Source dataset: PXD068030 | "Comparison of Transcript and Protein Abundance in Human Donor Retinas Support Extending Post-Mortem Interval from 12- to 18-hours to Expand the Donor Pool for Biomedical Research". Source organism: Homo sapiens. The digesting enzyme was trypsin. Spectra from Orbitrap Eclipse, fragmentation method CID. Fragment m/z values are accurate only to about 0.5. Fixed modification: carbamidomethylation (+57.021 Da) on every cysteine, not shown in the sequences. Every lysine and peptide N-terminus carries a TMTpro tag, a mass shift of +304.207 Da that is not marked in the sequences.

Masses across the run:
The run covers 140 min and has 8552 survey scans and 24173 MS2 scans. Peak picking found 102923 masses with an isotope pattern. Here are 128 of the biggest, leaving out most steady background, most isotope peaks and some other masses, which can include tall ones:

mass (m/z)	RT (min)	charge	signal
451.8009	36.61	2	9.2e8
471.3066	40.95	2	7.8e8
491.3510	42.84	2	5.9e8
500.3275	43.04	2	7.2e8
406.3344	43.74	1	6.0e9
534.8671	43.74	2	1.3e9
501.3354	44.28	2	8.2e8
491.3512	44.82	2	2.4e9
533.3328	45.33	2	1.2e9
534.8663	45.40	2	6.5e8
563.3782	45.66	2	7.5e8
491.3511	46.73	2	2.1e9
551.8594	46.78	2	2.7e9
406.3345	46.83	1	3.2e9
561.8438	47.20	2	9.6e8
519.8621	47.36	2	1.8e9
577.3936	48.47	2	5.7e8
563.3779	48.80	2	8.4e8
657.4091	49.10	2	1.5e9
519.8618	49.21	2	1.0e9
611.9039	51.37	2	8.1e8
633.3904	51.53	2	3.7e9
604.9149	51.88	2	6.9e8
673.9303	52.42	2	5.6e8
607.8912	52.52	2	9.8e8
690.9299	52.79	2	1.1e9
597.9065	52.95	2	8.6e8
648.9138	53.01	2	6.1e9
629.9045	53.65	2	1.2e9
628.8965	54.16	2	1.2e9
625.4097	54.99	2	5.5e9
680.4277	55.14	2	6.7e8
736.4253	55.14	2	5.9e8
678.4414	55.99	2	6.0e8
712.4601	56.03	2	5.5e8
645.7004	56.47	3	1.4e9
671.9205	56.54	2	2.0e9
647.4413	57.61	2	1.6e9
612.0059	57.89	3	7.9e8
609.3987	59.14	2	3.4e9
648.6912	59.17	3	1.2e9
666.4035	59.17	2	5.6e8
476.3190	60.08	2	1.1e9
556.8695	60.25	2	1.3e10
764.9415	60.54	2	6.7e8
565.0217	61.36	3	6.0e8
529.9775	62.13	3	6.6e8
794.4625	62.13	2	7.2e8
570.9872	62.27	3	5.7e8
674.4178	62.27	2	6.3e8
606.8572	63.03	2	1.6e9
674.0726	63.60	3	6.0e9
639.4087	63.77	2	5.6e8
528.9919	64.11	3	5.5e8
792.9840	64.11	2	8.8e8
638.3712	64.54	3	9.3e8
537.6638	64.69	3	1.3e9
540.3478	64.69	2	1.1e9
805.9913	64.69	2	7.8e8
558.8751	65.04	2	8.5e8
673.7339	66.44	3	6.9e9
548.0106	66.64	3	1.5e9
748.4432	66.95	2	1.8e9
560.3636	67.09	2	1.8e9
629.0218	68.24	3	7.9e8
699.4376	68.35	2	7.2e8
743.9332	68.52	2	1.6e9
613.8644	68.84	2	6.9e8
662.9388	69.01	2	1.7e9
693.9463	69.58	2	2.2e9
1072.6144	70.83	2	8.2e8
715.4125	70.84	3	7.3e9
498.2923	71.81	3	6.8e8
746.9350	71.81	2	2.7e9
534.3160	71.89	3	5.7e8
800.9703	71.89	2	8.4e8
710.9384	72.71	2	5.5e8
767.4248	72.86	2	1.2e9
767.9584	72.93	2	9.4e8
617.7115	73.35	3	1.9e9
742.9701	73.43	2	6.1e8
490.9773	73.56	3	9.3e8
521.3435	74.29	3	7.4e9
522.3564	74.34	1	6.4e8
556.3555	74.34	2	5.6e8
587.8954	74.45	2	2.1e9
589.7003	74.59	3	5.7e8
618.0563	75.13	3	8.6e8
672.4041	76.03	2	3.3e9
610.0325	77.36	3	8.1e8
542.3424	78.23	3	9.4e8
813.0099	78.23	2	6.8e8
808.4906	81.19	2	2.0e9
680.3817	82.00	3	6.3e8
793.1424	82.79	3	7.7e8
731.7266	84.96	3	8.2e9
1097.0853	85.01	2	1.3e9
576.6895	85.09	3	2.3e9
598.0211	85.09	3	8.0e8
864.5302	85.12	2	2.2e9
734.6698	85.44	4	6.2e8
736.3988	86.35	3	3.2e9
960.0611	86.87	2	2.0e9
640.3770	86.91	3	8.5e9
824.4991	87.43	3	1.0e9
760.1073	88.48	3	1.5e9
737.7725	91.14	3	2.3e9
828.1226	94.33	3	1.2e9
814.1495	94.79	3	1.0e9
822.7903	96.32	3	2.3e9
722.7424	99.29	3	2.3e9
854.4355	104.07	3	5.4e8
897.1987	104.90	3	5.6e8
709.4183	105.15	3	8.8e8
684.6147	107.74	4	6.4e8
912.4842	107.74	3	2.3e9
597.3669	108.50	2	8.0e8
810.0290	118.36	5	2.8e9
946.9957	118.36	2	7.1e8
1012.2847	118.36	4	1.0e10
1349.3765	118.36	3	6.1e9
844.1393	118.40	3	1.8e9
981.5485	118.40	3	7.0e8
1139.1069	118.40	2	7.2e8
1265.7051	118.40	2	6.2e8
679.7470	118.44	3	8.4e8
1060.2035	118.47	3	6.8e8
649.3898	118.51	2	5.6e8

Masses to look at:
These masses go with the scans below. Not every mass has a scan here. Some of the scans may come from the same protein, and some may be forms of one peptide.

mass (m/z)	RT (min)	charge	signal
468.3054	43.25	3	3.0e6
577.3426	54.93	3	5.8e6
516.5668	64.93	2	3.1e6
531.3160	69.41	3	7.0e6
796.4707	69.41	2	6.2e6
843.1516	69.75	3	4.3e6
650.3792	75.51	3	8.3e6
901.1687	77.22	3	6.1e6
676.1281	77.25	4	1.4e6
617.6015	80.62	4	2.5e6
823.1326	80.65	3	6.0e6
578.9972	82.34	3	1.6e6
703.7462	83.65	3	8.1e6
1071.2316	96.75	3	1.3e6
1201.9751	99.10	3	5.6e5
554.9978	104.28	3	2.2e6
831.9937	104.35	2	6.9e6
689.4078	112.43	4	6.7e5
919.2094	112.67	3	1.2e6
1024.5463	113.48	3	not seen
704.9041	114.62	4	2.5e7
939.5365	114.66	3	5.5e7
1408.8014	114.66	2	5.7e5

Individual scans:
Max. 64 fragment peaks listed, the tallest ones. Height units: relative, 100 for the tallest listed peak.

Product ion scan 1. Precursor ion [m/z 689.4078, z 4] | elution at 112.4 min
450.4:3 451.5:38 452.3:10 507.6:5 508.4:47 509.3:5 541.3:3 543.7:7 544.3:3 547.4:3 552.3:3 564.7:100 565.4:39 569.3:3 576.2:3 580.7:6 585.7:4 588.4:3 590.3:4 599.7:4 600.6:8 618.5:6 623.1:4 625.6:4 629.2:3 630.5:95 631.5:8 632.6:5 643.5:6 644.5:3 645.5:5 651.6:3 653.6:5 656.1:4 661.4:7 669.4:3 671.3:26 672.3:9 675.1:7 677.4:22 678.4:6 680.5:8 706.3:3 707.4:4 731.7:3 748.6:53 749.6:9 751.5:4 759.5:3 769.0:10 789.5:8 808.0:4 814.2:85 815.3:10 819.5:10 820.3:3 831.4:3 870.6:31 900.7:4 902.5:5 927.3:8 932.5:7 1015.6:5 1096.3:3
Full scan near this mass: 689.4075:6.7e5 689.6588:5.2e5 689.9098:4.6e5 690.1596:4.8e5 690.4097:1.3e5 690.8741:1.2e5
Marked peaks: 630.5 b9²⁺, 814.2 y11²⁺, 748.6 y10²⁺, 508.4 b7²⁺, 451.5 y1, 870.6 y12²⁺, 677.4 y3, 452.3 y1 iso1, 789.5 b5, 678.4 y3 iso1, 902.5 b6, 1015.6 b7
Leading candidate: NLAADLLLMIPDNELHLIK (confidence 99%)
Protein: WD repeat-containing protein 17 (WDR17, Q8IZU2)

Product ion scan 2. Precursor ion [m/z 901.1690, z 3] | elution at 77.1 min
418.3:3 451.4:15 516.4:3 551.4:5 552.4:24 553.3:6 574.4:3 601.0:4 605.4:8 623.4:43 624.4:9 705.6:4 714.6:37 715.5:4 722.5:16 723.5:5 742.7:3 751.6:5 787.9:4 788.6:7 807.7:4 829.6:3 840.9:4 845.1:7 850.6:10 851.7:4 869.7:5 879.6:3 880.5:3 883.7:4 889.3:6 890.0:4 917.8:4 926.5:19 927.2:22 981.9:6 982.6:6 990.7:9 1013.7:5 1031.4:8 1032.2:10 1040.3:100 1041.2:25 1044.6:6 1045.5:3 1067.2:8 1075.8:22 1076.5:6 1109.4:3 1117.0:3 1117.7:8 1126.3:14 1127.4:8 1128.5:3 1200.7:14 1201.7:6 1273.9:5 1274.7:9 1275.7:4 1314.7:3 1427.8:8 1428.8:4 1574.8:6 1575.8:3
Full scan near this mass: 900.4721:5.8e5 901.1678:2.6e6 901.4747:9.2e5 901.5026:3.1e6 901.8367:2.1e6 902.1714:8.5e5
Marked peaks: 1040.3 b16²⁺, 623.4 y3, 714.6 b11²⁺, 552.4 y2, 1075.8 b17²⁺, 926.5 b14²⁺, 722.5 y4, 451.4 y1, 1200.7 b9, 1126.3 b18²⁺, 850.6 y5, 1274.7 y8, 624.4 y3 iso1, 990.7 b15²⁺, 605.4 y3-H2O, 1427.8 b11, 845.1 b13²⁺, 1201.7 b9 iso1, 553.3 y2 iso1, 1044.6 b7, 1574.8 b12, 1013.7 y6, 723.5 y4 iso1, 751.6 y10²⁺, 1428.8 b11 iso1, 787.9 b12²⁺, 851.7 y5 iso1, 1275.7 y8 iso1, 601.0 b9²⁺, 1575.8 b12 iso1, 829.6 y12²⁺, 418.3 b1, 574.4 b3, 1045.5 b7 iso1, 1314.7 b10
Leading candidate: LGVNNNQGVNIFNYQVATK (confidence 99%)
Protein: Rabankyrin-5 (ANKFY1, Q9P2R3)

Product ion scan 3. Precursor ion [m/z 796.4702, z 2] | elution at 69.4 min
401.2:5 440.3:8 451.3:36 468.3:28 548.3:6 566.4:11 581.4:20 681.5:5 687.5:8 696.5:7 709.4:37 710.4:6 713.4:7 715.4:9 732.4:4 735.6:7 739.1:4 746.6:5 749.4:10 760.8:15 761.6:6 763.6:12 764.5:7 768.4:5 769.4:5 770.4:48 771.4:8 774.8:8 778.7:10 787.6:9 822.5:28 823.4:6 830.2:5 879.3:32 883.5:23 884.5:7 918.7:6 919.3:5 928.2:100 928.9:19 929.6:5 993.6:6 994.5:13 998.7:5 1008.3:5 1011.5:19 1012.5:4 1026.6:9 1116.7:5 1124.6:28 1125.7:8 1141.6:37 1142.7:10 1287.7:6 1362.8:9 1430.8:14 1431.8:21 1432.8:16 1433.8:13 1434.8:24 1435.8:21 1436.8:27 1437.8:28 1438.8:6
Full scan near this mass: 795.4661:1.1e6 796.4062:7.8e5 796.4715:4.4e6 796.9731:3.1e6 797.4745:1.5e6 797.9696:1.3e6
Marked peaks: 770.4 y4, 1141.6 b7, 709.4 b3, 451.3 y1, 879.3 b5, 1124.6 y7, 822.5 b4, 468.3 b1, 883.5 y5, 581.4 b2, 1011.5 y6, 994.5 y6-NH3, 566.4 y2, 1142.7 b7 iso1, 1026.6 b6, 787.6 parent-H2O²⁺, 771.4 y4 iso1, 1125.7 y7 iso1, 440.3 a1, 713.4 y3, 884.5 y5 iso1, 823.4 b4 iso1, 548.3 y2-H2O, 710.4 b3 iso1, 993.6 y6-H2O, 681.5 a3, 998.7 a6, 1012.5 y6 iso1
Leading candidate: YIQIGFDK (confidence 99%)
Protein: Unconventional myosin-Vb (MYO5B, Q9ULV0)

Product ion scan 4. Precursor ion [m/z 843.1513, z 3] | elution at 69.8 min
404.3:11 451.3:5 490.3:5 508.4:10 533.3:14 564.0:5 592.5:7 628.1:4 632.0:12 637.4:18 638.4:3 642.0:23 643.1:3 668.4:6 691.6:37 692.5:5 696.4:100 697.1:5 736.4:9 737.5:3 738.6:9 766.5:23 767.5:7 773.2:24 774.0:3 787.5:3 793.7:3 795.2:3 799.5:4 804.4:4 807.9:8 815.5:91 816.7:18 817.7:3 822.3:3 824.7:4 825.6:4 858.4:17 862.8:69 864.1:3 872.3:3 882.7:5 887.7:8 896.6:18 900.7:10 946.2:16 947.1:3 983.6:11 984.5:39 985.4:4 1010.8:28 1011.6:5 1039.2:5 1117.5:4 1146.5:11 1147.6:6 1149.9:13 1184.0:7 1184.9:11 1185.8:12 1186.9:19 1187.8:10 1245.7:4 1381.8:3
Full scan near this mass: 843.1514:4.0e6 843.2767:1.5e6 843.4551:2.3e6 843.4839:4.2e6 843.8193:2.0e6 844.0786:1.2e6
Marked peaks: 691.6 b7²⁺, 1010.8 b12²⁺, 773.2 b8²⁺, 642.0 b6²⁺, 637.4 y3, 946.2 b11²⁺, 1146.5 y7, 983.6 y6, 508.4 y2, 736.4 y4, 592.5 b5²⁺, 1147.6 y7 iso1, 1039.2 b13²⁺, 564.0 b4²⁺, 451.3 y1, 1245.7 y8, 638.4 y3 iso1, 1381.8 b7
Leading candidate: KIEFGVVYSCVEGK (confidence 99%)
Protein: Inositol monophosphatase 1 (IMPA1, P29218)

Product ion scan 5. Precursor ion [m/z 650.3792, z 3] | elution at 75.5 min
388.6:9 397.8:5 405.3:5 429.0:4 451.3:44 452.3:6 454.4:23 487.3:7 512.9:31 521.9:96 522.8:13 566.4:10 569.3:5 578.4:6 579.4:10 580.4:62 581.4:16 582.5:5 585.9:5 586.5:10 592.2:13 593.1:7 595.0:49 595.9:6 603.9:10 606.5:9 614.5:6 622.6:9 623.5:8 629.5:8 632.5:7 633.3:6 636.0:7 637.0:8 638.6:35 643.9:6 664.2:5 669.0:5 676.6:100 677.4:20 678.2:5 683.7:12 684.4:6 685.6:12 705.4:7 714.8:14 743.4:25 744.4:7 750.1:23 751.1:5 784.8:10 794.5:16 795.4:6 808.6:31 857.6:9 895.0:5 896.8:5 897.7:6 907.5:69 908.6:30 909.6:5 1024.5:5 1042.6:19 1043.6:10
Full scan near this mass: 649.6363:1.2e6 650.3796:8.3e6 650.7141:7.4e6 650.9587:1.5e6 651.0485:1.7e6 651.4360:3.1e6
Marked peaks: 676.6 b10-H2O²⁺, 521.9 y6²⁺, 907.5 b6, 580.4 y2, 595.0 b9-H2O²⁺, 451.3 y1, 512.9 y6-H2O²⁺, 908.6 b6 iso1, 743.4 y3, 750.1 b11²⁺, 454.4 b6²⁺, 1042.6 y6, 794.5 b5, 581.4 y2 iso1, 685.6 b10²⁺, 603.9 b9²⁺, 1043.6 y6 iso1, 744.4 y3 iso1, 452.3 y1 iso1, 795.4 b5 iso1, 578.4 y7²⁺, 1024.5 y6-H2O
Leading candidate: LAASFIPTTYEK (confidence 90%)
Protein: Sphingomyelin phosphodiesterase 3 (SMPD3, Q9NY59)

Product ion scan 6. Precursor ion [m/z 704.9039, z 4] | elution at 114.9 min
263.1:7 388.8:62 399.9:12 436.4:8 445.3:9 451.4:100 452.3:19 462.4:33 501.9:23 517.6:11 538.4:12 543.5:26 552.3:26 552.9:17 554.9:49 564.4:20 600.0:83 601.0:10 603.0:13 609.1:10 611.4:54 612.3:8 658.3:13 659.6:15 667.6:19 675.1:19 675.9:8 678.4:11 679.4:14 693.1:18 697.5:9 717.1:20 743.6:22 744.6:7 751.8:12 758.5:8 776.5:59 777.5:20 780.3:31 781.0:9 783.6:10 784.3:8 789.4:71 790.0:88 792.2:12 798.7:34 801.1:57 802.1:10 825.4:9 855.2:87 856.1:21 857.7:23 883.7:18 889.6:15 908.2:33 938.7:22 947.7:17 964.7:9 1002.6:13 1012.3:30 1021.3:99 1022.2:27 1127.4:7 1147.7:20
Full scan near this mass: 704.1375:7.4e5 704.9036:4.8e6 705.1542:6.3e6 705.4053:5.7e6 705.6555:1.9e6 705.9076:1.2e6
Marked peaks: 451.4 y1, 1021.3 y15²⁺ or b16²⁺, 855.2 b13²⁺, 789.4 b12-H2O²⁺, 388.8 y4²⁺ or b5²⁺, 776.5 y4 or b5, 801.1 y11²⁺, 611.4 y8²⁺, 554.9 y7²⁺, 798.7 b12²⁺, 462.4 y5²⁺, 908.2 y13²⁺, 1012.3 b16-H2O²⁺ or y15-H2O²⁺, 857.7 y12²⁺, 938.7 b15-H2O²⁺, 743.6 y10²⁺, 564.4 y2, 717.1 b11²⁺, 452.3 y1 iso1, 883.7 b14²⁺, 693.1 y9²⁺, 947.7 b15²⁺, 889.6 b6, 679.4 y3, 1002.6 b7, 964.7 y14²⁺, 1127.4 b18²⁺
Leading candidate: LVDGSLLTLDTYLGQFPDIK (confidence 99%)
Protein: Amphiphysin (AMPH, P49418)

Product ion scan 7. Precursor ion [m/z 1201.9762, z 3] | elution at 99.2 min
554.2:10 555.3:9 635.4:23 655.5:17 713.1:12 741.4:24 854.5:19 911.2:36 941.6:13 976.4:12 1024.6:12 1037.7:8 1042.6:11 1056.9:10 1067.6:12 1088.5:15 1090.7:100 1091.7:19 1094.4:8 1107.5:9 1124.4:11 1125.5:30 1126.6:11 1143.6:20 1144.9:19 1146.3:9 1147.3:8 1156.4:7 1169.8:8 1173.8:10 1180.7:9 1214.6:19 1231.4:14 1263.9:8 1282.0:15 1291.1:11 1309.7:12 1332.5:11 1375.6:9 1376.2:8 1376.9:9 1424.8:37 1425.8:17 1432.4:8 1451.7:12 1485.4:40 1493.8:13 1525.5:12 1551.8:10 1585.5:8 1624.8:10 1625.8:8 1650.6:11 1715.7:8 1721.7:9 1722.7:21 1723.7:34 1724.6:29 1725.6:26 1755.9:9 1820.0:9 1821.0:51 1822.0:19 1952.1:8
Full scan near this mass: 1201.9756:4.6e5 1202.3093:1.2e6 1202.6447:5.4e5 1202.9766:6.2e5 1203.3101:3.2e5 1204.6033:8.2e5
Marked peaks: 1090.7 b17²⁺ or y16²⁺, 1821.0 y13, 1485.4 b21²⁺, 1424.8 y9 or b10, 911.2 y13²⁺, 741.4 b3, 635.4 y5, 1143.6 b7, 1214.6 b8, 854.5 b4, 1822.0 y13 iso1, 655.5 y8²⁺, 1282.0 y20²⁺, 1231.4 y19²⁺, 941.6 b5, 713.1 y9²⁺ or b10²⁺, 1067.6 y6, 1309.7 y8, 1024.6 b6-H2O, 1525.5 y24²⁺, 1042.6 b6, 1332.5 y21²⁺, 1624.8 y11, 1180.7 y7, 1375.6 y22²⁺, 1715.7 b25²⁺, 1432.4 y23²⁺, 1625.8 y11 iso1, 1952.1 y14
Leading candidate: SYWLSTTAPLPMMPVAEDEIKPYISR (confidence 99%)
Protein: Collagen alpha-2(IV) chain (COL4A2, P08572)

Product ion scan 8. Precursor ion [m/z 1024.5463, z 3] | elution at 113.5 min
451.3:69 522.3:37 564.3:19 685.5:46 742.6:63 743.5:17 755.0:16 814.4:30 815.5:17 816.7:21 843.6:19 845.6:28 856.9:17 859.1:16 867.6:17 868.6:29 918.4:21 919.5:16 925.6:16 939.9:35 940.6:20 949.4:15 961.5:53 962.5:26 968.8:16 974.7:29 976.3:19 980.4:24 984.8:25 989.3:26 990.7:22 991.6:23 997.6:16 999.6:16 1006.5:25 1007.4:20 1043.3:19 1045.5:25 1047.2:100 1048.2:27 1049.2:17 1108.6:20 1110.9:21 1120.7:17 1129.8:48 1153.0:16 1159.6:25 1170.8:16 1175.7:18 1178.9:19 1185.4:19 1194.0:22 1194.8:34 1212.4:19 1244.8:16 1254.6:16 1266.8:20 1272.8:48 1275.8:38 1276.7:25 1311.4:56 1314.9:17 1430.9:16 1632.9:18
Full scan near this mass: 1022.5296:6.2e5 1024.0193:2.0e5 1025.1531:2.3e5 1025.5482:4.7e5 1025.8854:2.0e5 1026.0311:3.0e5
Marked peaks: 1047.2 b17-H2O²⁺, 451.3 y1, 742.6 b12-H2O²⁺, 1311.4 b21²⁺, 961.5 y5, 1272.8 b9, 1129.8 b18²⁺, 685.5 y3, 1275.8 b20²⁺, 522.3 y2, 939.9 b15-H2O²⁺, 814.4 y4, 845.6 b5, 962.5 y5 iso1, 1045.5 b7, 1159.6 b8, 990.7 b16-H2O²⁺, 1266.8 b20-H2O²⁺, 1175.7 y7, 1632.9 b13, 867.6 b14²⁺, 1120.7 b18-H2O²⁺, 815.5 y4 iso1, 1244.8 a9, 1430.9 b11, 999.6 b16²⁺
Leading candidate: LQEAVEANLGTAMTYTLFEYAK (confidence 99%)
Protein: RWD domain-containing protein 4 (RWDD4, Q6NW29)

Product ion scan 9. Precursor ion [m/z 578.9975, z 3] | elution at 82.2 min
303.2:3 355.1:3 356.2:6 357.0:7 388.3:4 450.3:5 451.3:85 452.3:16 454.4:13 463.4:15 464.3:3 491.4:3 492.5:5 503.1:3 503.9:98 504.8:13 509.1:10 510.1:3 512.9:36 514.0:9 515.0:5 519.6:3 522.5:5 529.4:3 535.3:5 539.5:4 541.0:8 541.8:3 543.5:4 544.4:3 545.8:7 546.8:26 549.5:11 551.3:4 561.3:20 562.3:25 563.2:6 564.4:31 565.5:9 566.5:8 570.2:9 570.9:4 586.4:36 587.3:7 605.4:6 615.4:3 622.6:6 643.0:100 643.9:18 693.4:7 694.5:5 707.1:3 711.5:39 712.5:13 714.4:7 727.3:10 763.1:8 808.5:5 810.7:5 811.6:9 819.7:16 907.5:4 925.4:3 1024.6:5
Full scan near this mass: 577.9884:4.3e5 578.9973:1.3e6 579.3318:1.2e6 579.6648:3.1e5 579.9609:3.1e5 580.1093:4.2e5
Marked peaks: 643.0 b9²⁺, 503.9 b7-H2O²⁺, 451.3 y1, 711.5 y3, 512.9 b7²⁺, 586.4 b8²⁺, 564.4 y2, 452.3 y1 iso1, 463.4 b6²⁺, 454.4 b6-H2O²⁺, 712.5 y3 iso1, 565.5 y2 iso1, 810.7 y4, 1024.6 b7, 925.4 b6
Leading candidate: AAMDMTVFLK (confidence 98%)
Protein: Unconventional myosin-Vb (MYO5B, Q9ULV0)

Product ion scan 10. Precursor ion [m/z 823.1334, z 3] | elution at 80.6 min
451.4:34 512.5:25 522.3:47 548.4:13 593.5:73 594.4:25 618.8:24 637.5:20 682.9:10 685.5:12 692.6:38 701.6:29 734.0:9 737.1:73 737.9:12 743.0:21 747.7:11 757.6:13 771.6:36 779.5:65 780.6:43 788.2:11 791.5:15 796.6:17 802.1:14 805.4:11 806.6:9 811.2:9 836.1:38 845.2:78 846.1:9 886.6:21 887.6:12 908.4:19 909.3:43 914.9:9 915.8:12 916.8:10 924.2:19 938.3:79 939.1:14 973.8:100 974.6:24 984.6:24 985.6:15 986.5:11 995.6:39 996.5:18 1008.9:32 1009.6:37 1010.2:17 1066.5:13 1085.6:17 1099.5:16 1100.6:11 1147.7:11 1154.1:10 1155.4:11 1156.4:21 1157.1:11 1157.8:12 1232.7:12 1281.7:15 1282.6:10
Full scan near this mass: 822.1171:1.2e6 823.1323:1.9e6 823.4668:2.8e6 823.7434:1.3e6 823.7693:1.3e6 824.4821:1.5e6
Marked peaks: 973.8 b14²⁺, 938.3 b13²⁺, 845.2 b12²⁺, 593.5 y3, 737.1 b10²⁺, 779.5 y4, 522.3 y2, 995.6 y6, 836.1 b12-H2O²⁺, 692.6 b9-H2O²⁺, 771.6 b11-H2O²⁺, 451.4 y1, 1008.9 b15²⁺, 701.6 b9²⁺, 512.5 b6²⁺, 594.4 y3 iso1, 886.6 b5, 637.5 b8²⁺, 908.4 y5, 996.5 y6 iso1, 791.5 y11²⁺, 1281.7 y9, 1066.5 y7, 757.6 b4, 887.6 b5 iso1, 1282.6 y9 iso1
Leading candidate: LIILEHYSQASEWAAK (confidence 99%)
Protein: Glucosamine-6-phosphate deaminase 1 (GNPDA1, P46926)

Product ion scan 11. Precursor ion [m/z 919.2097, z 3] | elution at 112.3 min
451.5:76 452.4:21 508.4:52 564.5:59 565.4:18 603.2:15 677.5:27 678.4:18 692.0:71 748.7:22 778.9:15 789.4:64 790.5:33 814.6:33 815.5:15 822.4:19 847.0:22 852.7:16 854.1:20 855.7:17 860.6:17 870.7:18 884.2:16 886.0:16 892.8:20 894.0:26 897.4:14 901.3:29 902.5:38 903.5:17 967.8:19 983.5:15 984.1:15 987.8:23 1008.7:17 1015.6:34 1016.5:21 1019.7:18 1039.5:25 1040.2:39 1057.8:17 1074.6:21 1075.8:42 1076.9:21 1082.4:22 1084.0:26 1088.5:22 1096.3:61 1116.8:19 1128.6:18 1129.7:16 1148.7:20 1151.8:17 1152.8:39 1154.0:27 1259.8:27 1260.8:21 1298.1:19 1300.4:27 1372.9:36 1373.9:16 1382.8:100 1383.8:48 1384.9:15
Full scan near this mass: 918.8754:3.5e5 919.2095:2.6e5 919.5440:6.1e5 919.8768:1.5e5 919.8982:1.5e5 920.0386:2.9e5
Marked peaks: 1382.8 y9, 451.5 y1, 692.0 y9²⁺, 789.4 b5, 1096.3 b17²⁺, 564.5 y2, 1383.8 y9 iso1, 1152.8 b18²⁺, 902.5 b6, 1372.9 b10, 1015.6 b7, 790.5 b5 iso1, 814.6 y4, 677.5 y3, 1259.8 b9, 1039.5 b16²⁺, 748.7 y10²⁺, 1260.8 b9 iso1, 1016.5 b7 iso1, 452.4 y1 iso1, 870.7 y12²⁺, 565.4 y2 iso1, 1128.6 b8, 903.5 b6 iso1, 1129.7 b8 iso1, 1373.9 b10 iso1, 983.5 y14²⁺, 815.5 y4 iso1
Leading candidate: NLAADLLLMIPDNELHLIK selected as M+1 (confidence 99%)
Protein: WD repeat-containing protein 17 (WDR17, Q8IZU2)

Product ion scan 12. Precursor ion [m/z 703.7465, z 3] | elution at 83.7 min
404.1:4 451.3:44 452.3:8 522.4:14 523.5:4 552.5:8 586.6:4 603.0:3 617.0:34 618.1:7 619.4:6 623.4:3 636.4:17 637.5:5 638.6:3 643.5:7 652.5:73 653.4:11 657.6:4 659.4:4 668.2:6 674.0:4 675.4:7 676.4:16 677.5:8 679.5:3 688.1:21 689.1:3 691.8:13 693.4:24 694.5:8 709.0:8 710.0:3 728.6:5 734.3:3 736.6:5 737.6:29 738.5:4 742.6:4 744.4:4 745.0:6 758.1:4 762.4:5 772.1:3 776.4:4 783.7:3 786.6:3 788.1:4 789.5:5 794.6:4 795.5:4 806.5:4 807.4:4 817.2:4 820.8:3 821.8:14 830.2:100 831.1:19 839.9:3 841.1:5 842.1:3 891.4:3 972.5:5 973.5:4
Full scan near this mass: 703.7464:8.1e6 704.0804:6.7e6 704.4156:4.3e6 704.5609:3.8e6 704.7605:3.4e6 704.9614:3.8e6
Marked peaks: 830.2 b14²⁺, 652.5 b10²⁺, 451.3 y1, 617.0 b9²⁺, 737.6 b12²⁺, 693.4 y4, 636.4 y3, 676.4 y4-NH3, 522.4 y2, 694.5 y4 iso1, 677.5 y4-NH3 iso1, 452.3 y1 iso1, 619.4 y3-NH3, 637.5 y3 iso1, 789.5 y5-NH3, 972.5 b7, 762.4 b5, 806.5 y5, 523.5 y2 iso1
Leading candidate: VLASSPIMEAIGNAK (confidence 99%)
Protein: Unconventional myosin-Vb (MYO5B, Q9ULV0)

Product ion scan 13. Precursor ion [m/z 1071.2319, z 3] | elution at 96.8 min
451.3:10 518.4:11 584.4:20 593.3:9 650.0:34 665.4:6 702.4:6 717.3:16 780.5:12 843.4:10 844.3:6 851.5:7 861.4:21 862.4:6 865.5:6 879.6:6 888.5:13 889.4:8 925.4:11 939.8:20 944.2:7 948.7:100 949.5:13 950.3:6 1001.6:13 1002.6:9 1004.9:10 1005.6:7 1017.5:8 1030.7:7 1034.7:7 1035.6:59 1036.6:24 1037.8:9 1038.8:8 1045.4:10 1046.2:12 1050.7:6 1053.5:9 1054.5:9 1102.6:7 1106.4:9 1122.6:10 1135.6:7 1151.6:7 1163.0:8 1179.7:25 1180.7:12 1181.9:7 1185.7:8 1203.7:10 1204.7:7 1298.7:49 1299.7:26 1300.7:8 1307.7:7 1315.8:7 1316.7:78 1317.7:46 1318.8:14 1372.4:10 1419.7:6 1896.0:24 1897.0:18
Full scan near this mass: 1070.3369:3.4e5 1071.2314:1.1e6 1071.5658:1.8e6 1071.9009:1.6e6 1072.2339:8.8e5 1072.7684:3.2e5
Marked peaks: 948.7 y15²⁺, 1316.7 b8, 1035.6 y7, 1298.7 b8-H2O, 1317.7 b8 iso1, 1299.7 b8-H2O iso1, 1179.7 y9, 1036.6 y7 iso1, 1896.0 y15, 1897.0 y15 iso1, 1001.6 b5, 888.5 b4, 1180.7 y9 iso1, 780.5 y4, 518.4 y7²⁺, 451.3 y1, 1372.4 b22-H2O²⁺ or y22²⁺, 1004.9 y16²⁺, 1203.7 b7, 1122.6 y8, 1045.4 b15²⁺, 1106.4 y18²⁺, 1002.6 b5 iso1, 889.4 b4 iso1, 1185.7 b7-H2O, 1163.0 y19²⁺, 1315.8 b21-H2O²⁺, 1102.6 b6, 1204.7 b7 iso1, 851.5 y5, 944.2 b13-H2O²⁺, 1307.7 y10, 665.4 y3, 702.4 b3, 879.6 b12²⁺
Leading candidate: YSFWLTTIPEQSFQGSPSADTLK (confidence 99%)
Protein: Collagen alpha-2(IV) chain (COL4A2, P08572)

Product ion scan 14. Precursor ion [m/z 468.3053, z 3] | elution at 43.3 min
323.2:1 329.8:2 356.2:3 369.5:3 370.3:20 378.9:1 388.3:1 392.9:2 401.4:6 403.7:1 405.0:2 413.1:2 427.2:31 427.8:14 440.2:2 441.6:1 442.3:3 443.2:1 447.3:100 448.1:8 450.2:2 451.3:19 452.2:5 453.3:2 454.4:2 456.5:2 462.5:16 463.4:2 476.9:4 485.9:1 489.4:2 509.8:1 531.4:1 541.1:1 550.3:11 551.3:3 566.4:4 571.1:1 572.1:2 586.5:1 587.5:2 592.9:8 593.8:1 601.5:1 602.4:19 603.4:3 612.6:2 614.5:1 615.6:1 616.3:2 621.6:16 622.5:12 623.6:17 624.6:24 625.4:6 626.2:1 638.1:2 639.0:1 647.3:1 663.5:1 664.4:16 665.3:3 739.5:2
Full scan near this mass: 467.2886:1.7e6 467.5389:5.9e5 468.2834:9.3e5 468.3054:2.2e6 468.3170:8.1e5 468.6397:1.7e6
Marked peaks: 427.2 b5²⁺, 370.3 b4²⁺, 451.3 y1, 602.4 b3, 664.4 y3, 462.5 parent-H2O³⁺, 550.3 y2, 401.4 y4²⁺, 452.2 y1 iso1, 476.9 b6²⁺, 603.4 b3 iso1, 665.3 y3 iso1, 551.3 y2 iso1, 739.5 b4
Leading candidate: LALHNVK (confidence 95%)
Protein: DmX-like protein 2 (DMXL2, Q8TDJ6)

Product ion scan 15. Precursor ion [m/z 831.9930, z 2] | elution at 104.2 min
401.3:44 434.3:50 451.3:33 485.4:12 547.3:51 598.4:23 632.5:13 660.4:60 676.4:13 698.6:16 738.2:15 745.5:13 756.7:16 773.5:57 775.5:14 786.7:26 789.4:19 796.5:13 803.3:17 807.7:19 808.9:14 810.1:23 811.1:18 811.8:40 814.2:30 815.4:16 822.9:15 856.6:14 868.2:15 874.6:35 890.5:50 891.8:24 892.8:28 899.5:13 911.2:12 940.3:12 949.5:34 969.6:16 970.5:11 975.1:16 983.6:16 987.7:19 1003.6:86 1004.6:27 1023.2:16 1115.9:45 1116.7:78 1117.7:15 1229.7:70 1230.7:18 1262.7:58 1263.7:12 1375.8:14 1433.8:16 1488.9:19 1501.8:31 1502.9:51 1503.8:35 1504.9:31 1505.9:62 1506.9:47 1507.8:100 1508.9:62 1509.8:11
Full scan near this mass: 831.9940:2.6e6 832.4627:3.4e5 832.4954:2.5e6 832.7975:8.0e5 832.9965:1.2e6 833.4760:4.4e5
Marked peaks: 1003.6 y8, 1116.7 y9, 1229.7 y10, 660.4 b3, 1262.7 b8, 773.5 b4, 547.3 b2, 890.5 y7, 434.3 b1, 401.3 y3, 874.6 b5, 1004.6 y8 iso1, 1488.9 b10, 987.7 b6, 789.4 y6, 1230.7 y10 iso1, 969.6 b6-H2O, 822.9 parent-H2O²⁺, 1117.7 y9 iso1, 856.6 b5-H2O, 1375.8 b9, 632.5 a3, 676.4 y5, 745.5 a4, 1263.7 b8 iso1, 970.5 b6-H2O iso1
Leading candidate: ELILTLCDLIR (confidence 99%)
Protein: Enoyl-[acyl-carrier-protein] reductase, mitochondrial (MECR, Q9BV79)

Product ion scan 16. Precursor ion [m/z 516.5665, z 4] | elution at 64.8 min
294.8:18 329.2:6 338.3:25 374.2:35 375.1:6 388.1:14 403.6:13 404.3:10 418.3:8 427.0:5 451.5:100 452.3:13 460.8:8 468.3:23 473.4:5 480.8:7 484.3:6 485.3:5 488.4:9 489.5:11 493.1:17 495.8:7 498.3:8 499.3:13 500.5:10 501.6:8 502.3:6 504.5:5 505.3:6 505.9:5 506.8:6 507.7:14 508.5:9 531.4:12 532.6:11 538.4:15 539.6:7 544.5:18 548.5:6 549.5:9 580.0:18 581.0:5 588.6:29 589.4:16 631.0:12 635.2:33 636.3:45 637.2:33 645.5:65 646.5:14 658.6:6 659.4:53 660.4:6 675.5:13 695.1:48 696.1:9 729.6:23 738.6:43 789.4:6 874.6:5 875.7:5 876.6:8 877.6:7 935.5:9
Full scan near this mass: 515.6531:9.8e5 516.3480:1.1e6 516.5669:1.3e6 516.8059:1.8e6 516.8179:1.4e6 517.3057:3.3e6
Marked peaks: 451.5 y1, 645.5 b9²⁺, 695.1 b10²⁺, 738.6 b11²⁺, 588.6 y2, 338.3 y3²⁺, 729.6 b11-H2O²⁺, 294.8 y2²⁺, 538.4 b7²⁺ or b12³⁺, 675.5 y3, 452.3 y1 iso1, 658.6 y3-NH3
Leading candidate: RLESIATTLVSHK (confidence 80%)
Protein: Rabankyrin-5 (ANKFY1, Q9P2R3), if the peptide is right

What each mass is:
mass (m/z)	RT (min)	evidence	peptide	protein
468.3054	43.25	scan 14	LALHNVK	DMXL2
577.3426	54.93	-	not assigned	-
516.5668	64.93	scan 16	RLESIATTLVSHK (uncertain)	ANKFY1, if the peptide is right
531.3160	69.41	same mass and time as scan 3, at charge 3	YIQIGFDK	MYO5B
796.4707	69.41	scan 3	YIQIGFDK	MYO5B
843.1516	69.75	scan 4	KIEFGVVYSCVEGK	IMPA1
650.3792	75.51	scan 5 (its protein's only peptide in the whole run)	LAASFIPTTYEK	SMPD3 (rests on one peptide)
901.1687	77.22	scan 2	LGVNNNQGVNIFNYQVATK	ANKFY1
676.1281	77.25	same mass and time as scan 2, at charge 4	LGVNNNQGVNIFNYQVATK	ANKFY1
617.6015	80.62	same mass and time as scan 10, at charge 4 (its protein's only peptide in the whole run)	LIILEHYSQASEWAAK	GNPDA1 (rests on one peptide)
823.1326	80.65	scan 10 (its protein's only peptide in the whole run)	LIILEHYSQASEWAAK	GNPDA1 (rests on one peptide)
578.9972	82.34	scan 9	AAMDMTVFLK	MYO5B
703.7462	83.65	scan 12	VLASSPIMEAIGNAK	MYO5B
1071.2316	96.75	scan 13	YSFWLTTIPEQSFQGSPSADTLK	COL4A2
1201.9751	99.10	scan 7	SYWLSTTAPLPMMPVAEDEIKPYISR	COL4A2
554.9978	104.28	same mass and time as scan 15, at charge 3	ELILTLCDLIR	MECR
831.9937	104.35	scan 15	ELILTLCDLIR	MECR
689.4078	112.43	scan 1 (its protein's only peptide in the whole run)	NLAADLLLMIPDNELHLIK	WDR17 (rests on one peptide)
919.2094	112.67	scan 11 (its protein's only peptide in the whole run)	NLAADLLLMIPDNELHLIK selected as M+1	WDR17 (rests on one peptide)
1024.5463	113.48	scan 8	LQEAVEANLGTAMTYTLFEYAK	RWDD4
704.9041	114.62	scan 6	LVDGSLLTLDTYLGQFPDIK	AMPH
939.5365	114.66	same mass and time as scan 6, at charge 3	LVDGSLLTLDTYLGQFPDIK	AMPH
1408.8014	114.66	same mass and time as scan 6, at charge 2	LVDGSLLTLDTYLGQFPDIK	AMPH

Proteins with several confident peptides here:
- Scans 3, 9 and 12: 3 peptides of Unconventional myosin-Vb (MYO5B, Q9ULV0). These scans cover residues 196-210, 223-230 and 1139-1148 of its 1848 residues.
- Scans 7 and 13: 2 peptides of Collagen alpha-2(IV) chain (COL4A2, P08572). These scans cover residues 1564-1589 and 1672-1694 of its 1712 residues.